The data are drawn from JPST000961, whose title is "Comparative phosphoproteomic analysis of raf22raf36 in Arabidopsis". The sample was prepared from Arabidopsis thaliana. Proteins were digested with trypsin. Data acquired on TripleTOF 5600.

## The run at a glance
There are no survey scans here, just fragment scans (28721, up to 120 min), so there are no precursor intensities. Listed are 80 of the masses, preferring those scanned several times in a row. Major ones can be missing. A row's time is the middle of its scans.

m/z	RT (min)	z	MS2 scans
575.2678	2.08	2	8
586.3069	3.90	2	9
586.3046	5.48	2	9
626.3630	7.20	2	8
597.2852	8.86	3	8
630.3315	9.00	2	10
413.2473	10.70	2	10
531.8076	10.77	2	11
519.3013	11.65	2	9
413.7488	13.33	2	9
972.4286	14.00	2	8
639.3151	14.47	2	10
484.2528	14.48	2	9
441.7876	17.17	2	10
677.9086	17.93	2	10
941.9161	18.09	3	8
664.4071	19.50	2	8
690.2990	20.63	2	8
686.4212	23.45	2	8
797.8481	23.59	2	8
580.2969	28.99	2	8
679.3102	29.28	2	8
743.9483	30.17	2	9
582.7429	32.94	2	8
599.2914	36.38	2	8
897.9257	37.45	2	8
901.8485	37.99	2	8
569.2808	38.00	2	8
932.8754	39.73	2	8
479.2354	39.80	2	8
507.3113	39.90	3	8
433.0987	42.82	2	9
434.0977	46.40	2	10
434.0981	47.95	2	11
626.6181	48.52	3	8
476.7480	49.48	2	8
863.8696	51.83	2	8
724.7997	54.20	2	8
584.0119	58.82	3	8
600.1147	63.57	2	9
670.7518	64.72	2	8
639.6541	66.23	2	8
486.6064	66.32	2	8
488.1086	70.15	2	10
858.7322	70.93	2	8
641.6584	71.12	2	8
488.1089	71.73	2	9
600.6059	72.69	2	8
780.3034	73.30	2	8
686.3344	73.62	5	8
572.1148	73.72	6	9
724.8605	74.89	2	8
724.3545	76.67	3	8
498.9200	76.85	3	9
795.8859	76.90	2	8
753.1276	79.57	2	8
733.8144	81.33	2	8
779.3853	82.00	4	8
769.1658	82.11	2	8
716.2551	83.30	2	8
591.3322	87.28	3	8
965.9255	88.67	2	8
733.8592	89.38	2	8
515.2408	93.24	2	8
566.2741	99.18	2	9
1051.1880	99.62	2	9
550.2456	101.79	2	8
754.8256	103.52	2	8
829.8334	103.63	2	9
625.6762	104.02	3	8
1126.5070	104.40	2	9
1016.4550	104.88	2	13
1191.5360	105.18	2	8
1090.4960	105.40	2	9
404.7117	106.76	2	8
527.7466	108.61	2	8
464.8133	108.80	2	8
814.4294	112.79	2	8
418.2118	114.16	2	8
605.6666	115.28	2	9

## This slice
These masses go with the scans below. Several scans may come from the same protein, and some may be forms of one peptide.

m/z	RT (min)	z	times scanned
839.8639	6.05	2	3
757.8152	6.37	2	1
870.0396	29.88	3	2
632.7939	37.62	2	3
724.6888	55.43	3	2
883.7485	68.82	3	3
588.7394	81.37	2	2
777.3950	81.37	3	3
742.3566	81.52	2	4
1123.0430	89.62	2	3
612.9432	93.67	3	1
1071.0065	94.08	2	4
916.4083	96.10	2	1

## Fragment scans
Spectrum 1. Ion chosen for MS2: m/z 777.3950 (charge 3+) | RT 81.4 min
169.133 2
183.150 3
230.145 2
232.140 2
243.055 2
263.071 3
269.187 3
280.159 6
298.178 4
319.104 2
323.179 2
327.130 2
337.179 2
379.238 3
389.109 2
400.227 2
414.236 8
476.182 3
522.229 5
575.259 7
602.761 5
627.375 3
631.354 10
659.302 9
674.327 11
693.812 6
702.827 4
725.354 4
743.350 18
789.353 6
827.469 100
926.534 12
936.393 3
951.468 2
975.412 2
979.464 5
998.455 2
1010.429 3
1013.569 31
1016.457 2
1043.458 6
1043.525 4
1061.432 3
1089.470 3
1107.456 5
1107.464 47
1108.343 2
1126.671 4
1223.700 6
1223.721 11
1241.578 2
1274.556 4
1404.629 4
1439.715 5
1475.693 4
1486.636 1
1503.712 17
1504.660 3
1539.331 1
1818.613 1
Peak identities:
  827.469 y9
  1013.569 y11
  743.350 b14-H2O++
  1503.712 b14
  926.534 y10
  674.327 b6
  1223.721 y13
  631.354 y7
  659.302 b12++
  414.236 y9++
  575.259 b5
  1043.458 b10-CH4SO
  789.353 b7
  693.812 b13-H2O++
  1107.456 b10
  602.761 b11++
  725.354 y22+++
  702.827 b13++
  1126.671 y12
  1404.629 b13
  298.178 internal PLS
  1475.693 a14
  936.393 b8
  263.071 internal M(ox)D
  232.140 y2
  975.412 b9-H2O
Candidate peptides:
- RGM(ox)DVVDM(ox)GNPLSVPVGGATLGR [99%]
Protein: ATP synthase subunit beta, chloroplastic (atpB, P19366)

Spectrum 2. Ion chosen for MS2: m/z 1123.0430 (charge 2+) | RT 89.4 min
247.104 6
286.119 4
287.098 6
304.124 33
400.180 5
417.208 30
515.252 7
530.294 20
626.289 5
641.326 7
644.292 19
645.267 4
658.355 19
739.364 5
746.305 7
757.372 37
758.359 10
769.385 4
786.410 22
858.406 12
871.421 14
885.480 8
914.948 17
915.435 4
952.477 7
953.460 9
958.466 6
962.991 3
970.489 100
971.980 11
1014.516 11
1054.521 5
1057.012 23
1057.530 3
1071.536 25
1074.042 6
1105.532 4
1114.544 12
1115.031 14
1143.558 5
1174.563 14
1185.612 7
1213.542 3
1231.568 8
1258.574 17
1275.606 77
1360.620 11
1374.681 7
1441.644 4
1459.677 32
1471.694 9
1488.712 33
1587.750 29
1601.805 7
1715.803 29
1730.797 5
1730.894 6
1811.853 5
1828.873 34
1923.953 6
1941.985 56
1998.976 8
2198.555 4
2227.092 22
Peak identities:
  970.489 b9
  1275.606 y11
  1941.985 b17
  757.372 b7
  1828.873 b16
  1488.712 y13
  304.124 y3
  1459.677 b13
  417.208 y4
  1715.803 b15
  1587.750 b14
  1071.536 b10
  786.410 y7
  530.294 y5
  658.355 y6
  644.292 b6
  1258.574 y11-NH3
  871.421 b8
  1174.563 y10
  1114.544 prec-NH3++
  1360.620 b12
  1014.516 y9
  953.460 b9-NH3
  1471.694 y13-NH3
  1231.568 b11
  1998.976 b18
  885.480 y8
  641.326 y6-NH3
  1374.681 y12
  515.252 b5
  1601.805 y14
  952.477 b9-H2O
  247.104 y2
  287.098 y3-NH3
  1923.953 b17-H2O
  739.364 b7-H2O
  1054.521 b10-NH3
  1811.853 b16-NH3
  400.180 y4-NH3
  626.289 b6-H2O
  769.385 y7-NH3
  1441.644 b13-H2O
  1213.542 b11-H2O
Candidate peptides:
- DTLGQEINVTC(cam)EVQQLLGNN [99%]
Protein: ATP synthase subunit beta, chloroplastic (atpB, P19366)

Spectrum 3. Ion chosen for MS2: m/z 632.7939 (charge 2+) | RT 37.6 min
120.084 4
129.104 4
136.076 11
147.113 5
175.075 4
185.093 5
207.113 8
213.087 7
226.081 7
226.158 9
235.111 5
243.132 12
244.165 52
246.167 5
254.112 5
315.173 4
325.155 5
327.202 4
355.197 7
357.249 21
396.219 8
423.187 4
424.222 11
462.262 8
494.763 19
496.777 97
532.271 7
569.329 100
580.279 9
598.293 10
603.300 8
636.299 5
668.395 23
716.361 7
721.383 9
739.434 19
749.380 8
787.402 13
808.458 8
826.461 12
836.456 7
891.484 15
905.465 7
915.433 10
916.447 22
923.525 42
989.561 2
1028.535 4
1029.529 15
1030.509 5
Peak identities:
  569.329 y5
  496.777 y10-H3PO4++
  244.165 y2
  923.525 y9
  668.395 y6
  357.249 y3
  739.434 y7
  826.461 y8
  580.279 y11-H2O++
  462.262 y9++
  808.458 y8-H2O
  213.087 internal PD
  355.197 internal PSAV
  147.113 y1
  185.093 internal PS
  129.104 y1-H2O
Candidate peptides:
- SSS(ph)PSAVPDLPK [95%]
Protein: Tetratricopeptide repeat (TPR)-like superfamily protein (TRAPPC8, F4KCR0)

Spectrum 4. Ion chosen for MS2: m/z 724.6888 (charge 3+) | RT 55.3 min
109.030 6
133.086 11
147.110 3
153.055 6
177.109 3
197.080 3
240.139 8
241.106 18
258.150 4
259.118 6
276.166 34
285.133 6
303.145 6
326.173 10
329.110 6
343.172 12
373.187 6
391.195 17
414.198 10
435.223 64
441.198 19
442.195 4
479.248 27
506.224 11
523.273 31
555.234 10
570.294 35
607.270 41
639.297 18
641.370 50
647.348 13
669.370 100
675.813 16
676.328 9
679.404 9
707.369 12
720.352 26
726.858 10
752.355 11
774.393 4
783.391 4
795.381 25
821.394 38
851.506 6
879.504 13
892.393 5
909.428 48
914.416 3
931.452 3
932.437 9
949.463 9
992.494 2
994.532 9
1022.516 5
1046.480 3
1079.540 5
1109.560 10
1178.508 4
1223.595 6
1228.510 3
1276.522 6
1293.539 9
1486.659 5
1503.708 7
Peak identities:
  669.370 b6
  641.370 a6
  607.270 y5
  821.394 y7
  570.294 b5
  276.166 y2
  720.352 y6
  441.198 internal PLDD
  391.195 y3
  879.504 b8
  343.172 b3
  506.224 y4
  752.355 y13++
  726.858 b13++
  326.173 internal PLD
  1109.560 b10
  414.198 internal ADLN
  676.328 b12++
  932.437 y8-NH3
  1293.539 y11
  994.532 b9
  949.463 y8
  1503.708 y13
  851.506 a8
  1223.595 b11
  373.187 y3-H2O
  1276.522 y11-NH3
  1486.659 y13-NH3
  774.393 b14-H2O++
  1178.508 y10
  783.391 b14++
  931.452 y8-H2O
  1046.480 y9-NH3
Candidate peptides:
- RADLNVPLDDNQTITDDTR [99%]
Protein: Phosphoglycerate kinase 1, chloroplastic (PGK1, Q9LD57)

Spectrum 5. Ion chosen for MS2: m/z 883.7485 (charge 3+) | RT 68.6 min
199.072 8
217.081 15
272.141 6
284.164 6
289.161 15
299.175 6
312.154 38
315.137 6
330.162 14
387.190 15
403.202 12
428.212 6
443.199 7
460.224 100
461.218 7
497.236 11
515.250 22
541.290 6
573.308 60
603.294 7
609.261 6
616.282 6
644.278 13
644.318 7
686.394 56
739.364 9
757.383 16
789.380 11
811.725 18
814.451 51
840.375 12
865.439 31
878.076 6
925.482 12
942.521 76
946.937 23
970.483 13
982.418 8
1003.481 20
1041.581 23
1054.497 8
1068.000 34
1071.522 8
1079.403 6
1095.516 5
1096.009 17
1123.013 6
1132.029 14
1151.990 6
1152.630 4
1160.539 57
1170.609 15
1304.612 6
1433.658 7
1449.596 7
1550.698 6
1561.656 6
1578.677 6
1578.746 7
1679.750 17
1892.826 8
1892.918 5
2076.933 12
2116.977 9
Relative to scan 2, this peptide measures about 404.15 Da heavier. Shared peaks include scan 2's b5, b6, b7, b9 and b10. Shifted by that mass: that scan's y11 to 1679.750 (y12 here), y13 to 1892.826 (y14 here).
Peak identities:
  460.224 y4
  942.521 y8
  573.308 y5
  1160.539 y18++
  686.394 y6
  814.451 y7
  312.154 b3-H2O
  1068.000 y16++
  946.937 y14++
  1041.581 y9
  515.250 b5
  1003.481 y15++
  811.725 y19+++
  1679.750 y12
  757.383 b7
  387.190 b4
  217.081 b2
  1170.609 y10
  289.161 y2
  1132.029 y17++
  330.162 b3
  970.483 b9
  644.278 b6
  925.482 y8-NH3
  403.202 y3
  840.375 y12++
  2076.933 b16
  497.236 b5-H2O
  739.364 b7-H2O
  2116.977 y16-H2O
  1892.826 y14
  1071.522 b10
  199.072 b2-H2O
  1054.497 b10-NH3
  443.199 y4-NH3
  428.212 internal LGQE
  1578.677 y11
  878.076 prec-NH3+++
  1123.013 y17-H2O++
  272.141 y2-NH3
  1561.656 y11-NH3
  1152.630 y10-H2O
Candidate peptides:
- DTLGQEINVTC(gsh)EVQQLLGNNR [90%]
Protein: ATP synthase subunit beta, chloroplastic (atpB, P19366)

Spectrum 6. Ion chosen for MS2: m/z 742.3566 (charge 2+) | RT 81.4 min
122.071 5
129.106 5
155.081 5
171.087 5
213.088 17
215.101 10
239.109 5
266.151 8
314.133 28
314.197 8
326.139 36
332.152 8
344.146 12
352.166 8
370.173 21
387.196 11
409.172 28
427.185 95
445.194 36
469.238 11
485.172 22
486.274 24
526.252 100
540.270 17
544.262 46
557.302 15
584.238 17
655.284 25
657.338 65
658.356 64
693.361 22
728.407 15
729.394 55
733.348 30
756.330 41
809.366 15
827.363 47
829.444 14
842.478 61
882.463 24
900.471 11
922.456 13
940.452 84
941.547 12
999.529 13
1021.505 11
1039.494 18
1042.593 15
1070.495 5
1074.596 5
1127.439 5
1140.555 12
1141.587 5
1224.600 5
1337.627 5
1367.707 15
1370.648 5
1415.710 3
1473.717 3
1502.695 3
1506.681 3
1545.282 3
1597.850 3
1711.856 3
Peak identities:
  526.252 b5-H2O
  427.185 b4-H2O
  940.452 y9
  657.338 b6
  658.356 y7-H3PO4
  842.478 y9-H3PO4
  729.394 y8-H3PO4
  827.363 y8
  544.262 b5
  756.330 y7
  326.139 b3-H2O
  445.194 b4
  733.348 prec-H2O++
  655.284 y6
  486.274 y5-H3PO4
  882.463 b9-H2O
  693.361 prec-H3PO4++
  485.172 y4
  584.238 y5
  809.366 y8-H2O
  1042.593 y11-H3PO4
  557.302 y6-H3PO4
  829.444 b8
  922.456 y9-H2O
  999.529 b10
  344.146 b3
  941.547 y10-H3PO4
  1140.555 y11
  1021.505 y10-H2O
  387.196 y4-H3PO4
  900.471 b9
  215.101 b2
  1370.648 y13
Candidate peptides:
- (ac)-ATETVLATAVS(ph)NGK [99%]
Protein: Selenium-binding protein 2 (SBP2, Q93WN0)

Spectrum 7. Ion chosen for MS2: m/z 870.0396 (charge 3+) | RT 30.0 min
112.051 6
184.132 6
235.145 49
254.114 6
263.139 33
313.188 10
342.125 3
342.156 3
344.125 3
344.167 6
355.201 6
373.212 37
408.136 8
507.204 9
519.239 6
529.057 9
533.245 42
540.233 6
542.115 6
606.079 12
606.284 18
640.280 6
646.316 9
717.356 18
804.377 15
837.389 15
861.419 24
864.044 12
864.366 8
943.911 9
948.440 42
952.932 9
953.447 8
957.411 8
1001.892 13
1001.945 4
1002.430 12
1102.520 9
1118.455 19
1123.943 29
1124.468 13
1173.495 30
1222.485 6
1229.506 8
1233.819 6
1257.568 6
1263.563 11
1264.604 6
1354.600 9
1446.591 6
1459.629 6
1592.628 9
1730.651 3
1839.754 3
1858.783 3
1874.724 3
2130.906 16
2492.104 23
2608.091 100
Peak identities:
  2608.091 prec
  235.145 a2
  533.245 y4
  948.440 y9
  373.212 y3
  263.139 b2
  1173.495 y21++
  1123.943 y20++
  861.419 y8
  1118.455 b20++
  606.284 b5
  717.356 y6
  804.377 y7
  837.389 prec-H3PO4+++
  864.044 prec-H2O+++
  1263.563 b11
  313.188 internal PSK
  952.932 y18-H3PO4++
  646.316 y5
  864.366 prec-NH3+++
  355.201 y3-H2O
  1222.485 b22-H2O++
  1446.591 y13
  1874.724 b17-NH3
  1730.651 b15-NH3
Candidate peptides:
- YVVDEPSKDETT(ph)SESGSALC(cam)PEK [45%]
- YVVDEPSKDETTS(ph)ESGSALC(cam)PEK [40%]
- YVVDEPSKDET(ph)TSESGSALC(cam)PEK [5%]
The doubt is over which residue is modified.
Protein: Neurofilament protein-like protein (At3g05900, F4J9K9)

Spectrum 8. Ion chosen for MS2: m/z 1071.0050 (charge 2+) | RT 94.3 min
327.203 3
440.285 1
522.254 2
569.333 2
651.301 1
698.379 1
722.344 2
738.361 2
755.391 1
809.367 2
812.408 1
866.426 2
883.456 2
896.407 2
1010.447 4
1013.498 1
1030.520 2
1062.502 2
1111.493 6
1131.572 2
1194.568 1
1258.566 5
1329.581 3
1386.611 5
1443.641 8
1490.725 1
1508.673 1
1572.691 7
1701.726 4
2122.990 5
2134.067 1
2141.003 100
Peak identities:
  2141.003 prec
  1443.641 y14
  1572.691 y15
  1111.493 y10
  1258.566 y11
  1386.611 y13
  1010.447 y9
  1701.726 y16
  327.203 b3
  1329.581 y12
  1030.520 b10
  896.407 y8
  883.456 b9
  722.344 y6
  809.367 y7
  1062.502 prec-NH3++
  522.254 y4
  569.333 b5
  1131.572 b11
  866.426 b9-NH3
  738.361 b7-NH3
  440.285 b4
  755.391 b7
  651.301 y5
  698.379 b6
  1490.725 b15
  812.408 b8
  1013.498 b10-NH3
  1194.568 y11-CH4SO
Candidate peptides:
- VLNLEEGGAFTNSSAEDM(ox)LK [99%]
Protein: Peroxiredoxin-2E, chloroplastic (PRXIIE, Q949U7)

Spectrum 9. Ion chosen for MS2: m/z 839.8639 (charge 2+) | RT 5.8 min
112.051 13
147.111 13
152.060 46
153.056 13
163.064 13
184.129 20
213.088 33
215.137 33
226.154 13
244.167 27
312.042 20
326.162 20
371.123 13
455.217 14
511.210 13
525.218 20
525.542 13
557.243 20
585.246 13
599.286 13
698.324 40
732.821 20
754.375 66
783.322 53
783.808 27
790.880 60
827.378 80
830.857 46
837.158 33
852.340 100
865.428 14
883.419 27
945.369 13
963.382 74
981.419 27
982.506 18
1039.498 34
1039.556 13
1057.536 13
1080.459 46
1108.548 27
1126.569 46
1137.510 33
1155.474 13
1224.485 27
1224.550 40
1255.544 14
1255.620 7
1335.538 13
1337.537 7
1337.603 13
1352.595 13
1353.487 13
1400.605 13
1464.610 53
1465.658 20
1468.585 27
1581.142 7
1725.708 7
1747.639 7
Peak identities:
  852.340 y7
  827.378 b8
  963.382 y8-H2O
  754.375 y7-H3PO4
  790.880 prec-H3PO4++
  783.322 y14++
  830.857 prec-H2O++
  1080.459 y9
  698.324 b7
  1039.498 y10-H3PO4
  213.088 internal PD
  883.419 y8-H3PO4
  1468.585 y13
  244.167 y2
  455.217 b4
  147.111 y1
  226.154 y2-H2O
  1335.538 y12-H2O
  1337.603 b13-H3PO4
Candidate peptides:
- LPDESGVEPTENS(ph)PK [95%]
- LPDESGVEPT(ph)ENSPK [5%]
The doubt is over which residue is modified.
Protein: SIT4 phosphatase-associated family protein (At1g30470, F4I6B2)

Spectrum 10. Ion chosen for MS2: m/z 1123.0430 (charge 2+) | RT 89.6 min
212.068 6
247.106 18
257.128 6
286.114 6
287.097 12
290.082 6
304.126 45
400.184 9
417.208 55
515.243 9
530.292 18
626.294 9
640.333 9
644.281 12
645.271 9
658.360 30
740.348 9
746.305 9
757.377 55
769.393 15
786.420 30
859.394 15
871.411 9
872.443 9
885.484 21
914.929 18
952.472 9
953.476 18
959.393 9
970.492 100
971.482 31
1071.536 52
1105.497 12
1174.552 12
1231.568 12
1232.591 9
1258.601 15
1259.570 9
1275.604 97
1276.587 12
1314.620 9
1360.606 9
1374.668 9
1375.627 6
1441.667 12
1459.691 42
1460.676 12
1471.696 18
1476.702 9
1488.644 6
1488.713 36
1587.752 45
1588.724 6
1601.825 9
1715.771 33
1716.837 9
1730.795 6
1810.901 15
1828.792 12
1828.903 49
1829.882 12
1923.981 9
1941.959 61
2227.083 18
Same precursor as scan 2 and at about the same time. Recurring here: scan 2's y6, y7, y8, y10, y11, y12, y13 and y14.
Peak identities:
  970.492 b9
  1275.604 y11
  1941.959 b17
  757.377 b7
  417.208 y4
  1071.536 b10
  1828.903 b16
  304.126 y3
  1587.752 b14
  1459.691 b13
  1488.713 y13
  1715.771 b15
  786.420 y7
  658.360 y6
  885.484 y8
  953.476 b9-NH3
  1471.696 y13-NH3
  247.106 y2
  530.292 y5
  769.393 y7-NH3
  287.097 y3-NH3
  644.281 b6
  1174.552 y10
  1231.568 b11
  1441.667 b13-H2O
  871.411 b8
  740.348 b7-NH3
  952.472 b9-H2O
  400.184 y4-NH3
  515.243 b5
  1360.606 b12
  1374.668 y12
  1601.825 y14
  1923.981 b17-H2O
  286.114 y3-H2O
  290.082 internal C(cam)E
Candidate peptides:
- DTLGQEINVTC(cam)EVQQLLGNN [99%]
Protein: ATP synthase subunit beta, chloroplastic (atpB, P19366)

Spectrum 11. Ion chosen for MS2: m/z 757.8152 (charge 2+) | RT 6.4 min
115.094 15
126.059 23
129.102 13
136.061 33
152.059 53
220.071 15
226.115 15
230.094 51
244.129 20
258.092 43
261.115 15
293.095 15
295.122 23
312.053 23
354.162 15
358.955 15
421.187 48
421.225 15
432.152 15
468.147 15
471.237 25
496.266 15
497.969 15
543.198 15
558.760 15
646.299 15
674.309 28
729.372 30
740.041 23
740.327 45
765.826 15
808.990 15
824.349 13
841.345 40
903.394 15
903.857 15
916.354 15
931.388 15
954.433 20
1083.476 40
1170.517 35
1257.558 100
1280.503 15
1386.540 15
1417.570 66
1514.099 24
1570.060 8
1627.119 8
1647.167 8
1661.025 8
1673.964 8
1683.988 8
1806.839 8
Peak identities:
  1257.558 y10
  1417.570 y11
  230.094 a2
  421.187 y3
  258.092 b2
  841.345 y6
  1083.476 y8
  1170.517 y9
  244.129 y2-NH3
  954.433 y7
  432.152 b4
  903.394 a8
  931.388 b8
  129.102 y1-H2O
Candidate peptides:
- PC(cam)SSELEQYC(cam)NK [99%]
Protein: Cinnamyl alcohol dehydrogenase 4 (CAD4, P48523)

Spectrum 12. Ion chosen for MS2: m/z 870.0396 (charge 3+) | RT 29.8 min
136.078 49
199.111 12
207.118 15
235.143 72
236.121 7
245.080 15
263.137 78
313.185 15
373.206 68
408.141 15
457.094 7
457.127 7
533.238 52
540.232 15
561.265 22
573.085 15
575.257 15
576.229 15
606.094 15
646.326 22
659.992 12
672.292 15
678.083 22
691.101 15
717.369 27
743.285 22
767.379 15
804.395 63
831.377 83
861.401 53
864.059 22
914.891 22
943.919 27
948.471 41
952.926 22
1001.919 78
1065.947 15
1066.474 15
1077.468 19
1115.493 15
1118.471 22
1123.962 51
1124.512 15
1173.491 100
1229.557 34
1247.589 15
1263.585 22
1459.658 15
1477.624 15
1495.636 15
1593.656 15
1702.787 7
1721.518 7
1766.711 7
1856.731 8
Peak identities:
  1173.491 y21++
  263.137 b2
  1001.919 y18++
  235.143 a2
  373.206 y3
  804.395 y7
  861.401 y8
  533.238 y4
  1123.962 y20++
  136.078 Y immonium
  717.369 y6
  1263.585 b11
  646.326 y5
  952.926 y18-H3PO4++
  1118.471 b20++
  1077.468 y10
  313.185 internal PSK
  1124.512 y21-H3PO4++
  1477.624 y14-H3PO4
Candidate peptides:
- YVVDEPSKDETTS(ph)ESGSALC(cam)PEK [55%]
- YVVDEPSKDETTSES(ph)GSALC(cam)PEK [15%]
- YVVDEPSKDETT(ph)SESGSALC(cam)PEK [15%]
- YVVDEPSKDET(ph)TSESGSALC(cam)PEK [5%]
The doubt is over which residue is modified.
Protein: Neurofilament protein-like protein (At3g05900, F4J9K9)

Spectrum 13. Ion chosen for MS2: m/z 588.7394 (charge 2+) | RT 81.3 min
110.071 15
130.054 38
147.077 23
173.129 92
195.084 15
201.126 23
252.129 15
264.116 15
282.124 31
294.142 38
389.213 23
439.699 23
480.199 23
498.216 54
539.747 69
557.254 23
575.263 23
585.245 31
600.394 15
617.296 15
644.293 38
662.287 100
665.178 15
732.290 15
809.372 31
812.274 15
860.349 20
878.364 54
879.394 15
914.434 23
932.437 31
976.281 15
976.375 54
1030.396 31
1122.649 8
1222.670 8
Peak identities:
  662.287 y6
  173.129 a2
  539.747 prec-H3PO4++
  976.375 y8
  878.364 y8-H3PO4
  294.142 y2
  644.293 y6-H2O
  282.124 internal SGH
  809.372 y7
  932.437 b9-H3PO4
  1030.396 b9
  147.077 y1
  201.126 b2
  439.699 y8-H3PO4++
  557.254 y5-H2O
  575.263 y5
  110.071 H immonium
Candidate peptides:
- SLS(ph)FSGHSFQ [95%]
Protein: CBS domain-containing protein CBSCBSPB4 (CBSCBSPB4, Q0WLC7)

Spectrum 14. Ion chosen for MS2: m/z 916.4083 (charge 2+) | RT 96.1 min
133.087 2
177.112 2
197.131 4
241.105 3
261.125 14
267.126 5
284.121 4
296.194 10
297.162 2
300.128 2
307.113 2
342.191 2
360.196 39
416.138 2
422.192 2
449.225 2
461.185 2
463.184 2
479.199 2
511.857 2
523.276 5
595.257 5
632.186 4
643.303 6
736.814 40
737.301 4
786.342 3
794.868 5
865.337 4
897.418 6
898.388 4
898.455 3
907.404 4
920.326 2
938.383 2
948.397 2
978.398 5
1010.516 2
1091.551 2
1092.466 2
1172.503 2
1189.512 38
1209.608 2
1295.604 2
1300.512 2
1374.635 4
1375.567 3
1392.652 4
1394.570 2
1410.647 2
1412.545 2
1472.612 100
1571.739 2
Peak identities:
  1472.612 y12
  736.814 y12++
  360.196 b3
  1189.512 y9
  261.125 b2
  296.194 b3-CH4SO
  643.303 b6
  595.257 y9++
  978.398 y7
  1392.652 b12-H2O
  865.337 y6
  907.404 prec-H2O++
  786.342 y13++
  1375.567 y11
  342.191 b3-H2O
  1092.466 y8
  1172.503 y9-NH3
  1410.647 b12
Candidate peptides:
- M(ox)LVPGEPNISY(ph)IC(cam)SR [85%]
- M(ox)LVPGEPNISYIC(cam)S(ph)R [10%]
The doubt is over which residue is modified.
Protein: Shaggy-related protein kinase theta (ASK8, Q96287)

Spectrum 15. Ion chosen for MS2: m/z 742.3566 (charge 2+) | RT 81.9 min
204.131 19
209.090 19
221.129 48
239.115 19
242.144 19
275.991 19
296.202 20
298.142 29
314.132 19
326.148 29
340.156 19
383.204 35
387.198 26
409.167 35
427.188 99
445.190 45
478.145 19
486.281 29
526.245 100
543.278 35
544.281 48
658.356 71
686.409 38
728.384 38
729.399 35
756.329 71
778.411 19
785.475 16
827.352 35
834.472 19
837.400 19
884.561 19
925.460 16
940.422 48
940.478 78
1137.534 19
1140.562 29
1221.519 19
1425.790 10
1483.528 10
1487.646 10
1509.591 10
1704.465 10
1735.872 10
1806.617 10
Same precursor as scan 6 and at about the same time. Recurring here: scan 6's b4, y7, y8 and y11.
Peak identities:
  526.245 b5-H2O
  427.188 b4-H2O
  756.329 y7
  658.356 y7-H3PO4
  445.190 b4
  728.384 b7
  729.399 y8-H3PO4
  827.352 y8
  1140.562 y11
  387.198 y4-H3PO4
  204.131 y2
Candidate peptides:
- (ac)-ATETVLATAVS(ph)NGK [90%]
Protein: Selenium-binding protein 2 (SBP2, Q93WN0)

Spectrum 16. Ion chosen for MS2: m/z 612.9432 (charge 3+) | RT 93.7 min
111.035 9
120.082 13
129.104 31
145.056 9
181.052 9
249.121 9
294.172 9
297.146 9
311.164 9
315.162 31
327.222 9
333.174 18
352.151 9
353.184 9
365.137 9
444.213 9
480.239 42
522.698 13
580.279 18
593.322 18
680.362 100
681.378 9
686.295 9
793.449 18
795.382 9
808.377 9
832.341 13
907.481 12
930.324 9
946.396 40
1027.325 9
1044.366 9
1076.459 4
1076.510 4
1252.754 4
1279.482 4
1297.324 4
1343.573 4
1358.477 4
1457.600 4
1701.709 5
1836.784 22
Peak identities:
  680.362 y6
  480.239 y4
  946.396 b8-H3PO4
  315.162 y3-H2O
  333.174 y3
  580.279 prec-H3PO4+++
  593.322 y5
  793.449 y7
  120.082 F immonium
  832.341 b7-H3PO4
  907.481 y8
  352.151 b6-H3PO4++
  930.324 b7
  1027.325 b8-NH3
  1044.366 b8
Candidate peptides:
- NS(ph)FKEDENLSLFEGK [90%]
Protein: Uncharacterized protein AT4g20720 (F21C20.70, Q9SVH5)

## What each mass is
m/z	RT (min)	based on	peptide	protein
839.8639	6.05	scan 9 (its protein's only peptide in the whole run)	LPDESGVEPTENS(ph)PK (site uncertain)	SIT4 phosphatase-associated family protein (F4I6B2) (rests on one peptide)
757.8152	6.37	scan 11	PC(cam)SSELEQYC(cam)NK	CAD4
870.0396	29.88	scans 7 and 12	YVVDEPSKDETTS(ph)ESGSALC(cam)PEK (site uncertain)	Neurofilament protein-like protein (F4J9K9)
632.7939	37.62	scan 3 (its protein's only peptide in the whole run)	SSS(ph)PSAVPDLPK	TRAPPC8 (rests on one peptide)
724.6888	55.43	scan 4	RADLNVPLDDNQTITDDTR	PGK1
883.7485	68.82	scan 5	DTLGQEINVTC(gsh)EVQQLLGNNR	atpB
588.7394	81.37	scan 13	SLS(ph)FSGHSFQ	CBSCBSPB4
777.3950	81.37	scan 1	RGM(ox)DVVDM(ox)GNPLSVPVGGATLGR	atpB
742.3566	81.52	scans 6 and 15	(ac)-ATETVLATAVS(ph)NGK	SBP2
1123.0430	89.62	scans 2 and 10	DTLGQEINVTC(cam)EVQQLLGNN	atpB
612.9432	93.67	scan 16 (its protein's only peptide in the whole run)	NS(ph)FKEDENLSLFEGK	F21C20.70 (rests on one peptide)
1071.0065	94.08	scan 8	VLNLEEGGAFTNSSAEDM(ox)LK	PRXIIE
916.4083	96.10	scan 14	M(ox)LVPGEPNISY(ph)IC(cam)SR (site uncertain)	ASK8

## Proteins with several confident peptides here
- Scans 1, 2, 5 and 10: 3 peptides of ATP synthase subunit beta, chloroplastic (atpB, P19366). These scans cover residues 53-73 and 87-109 of its 498 residues.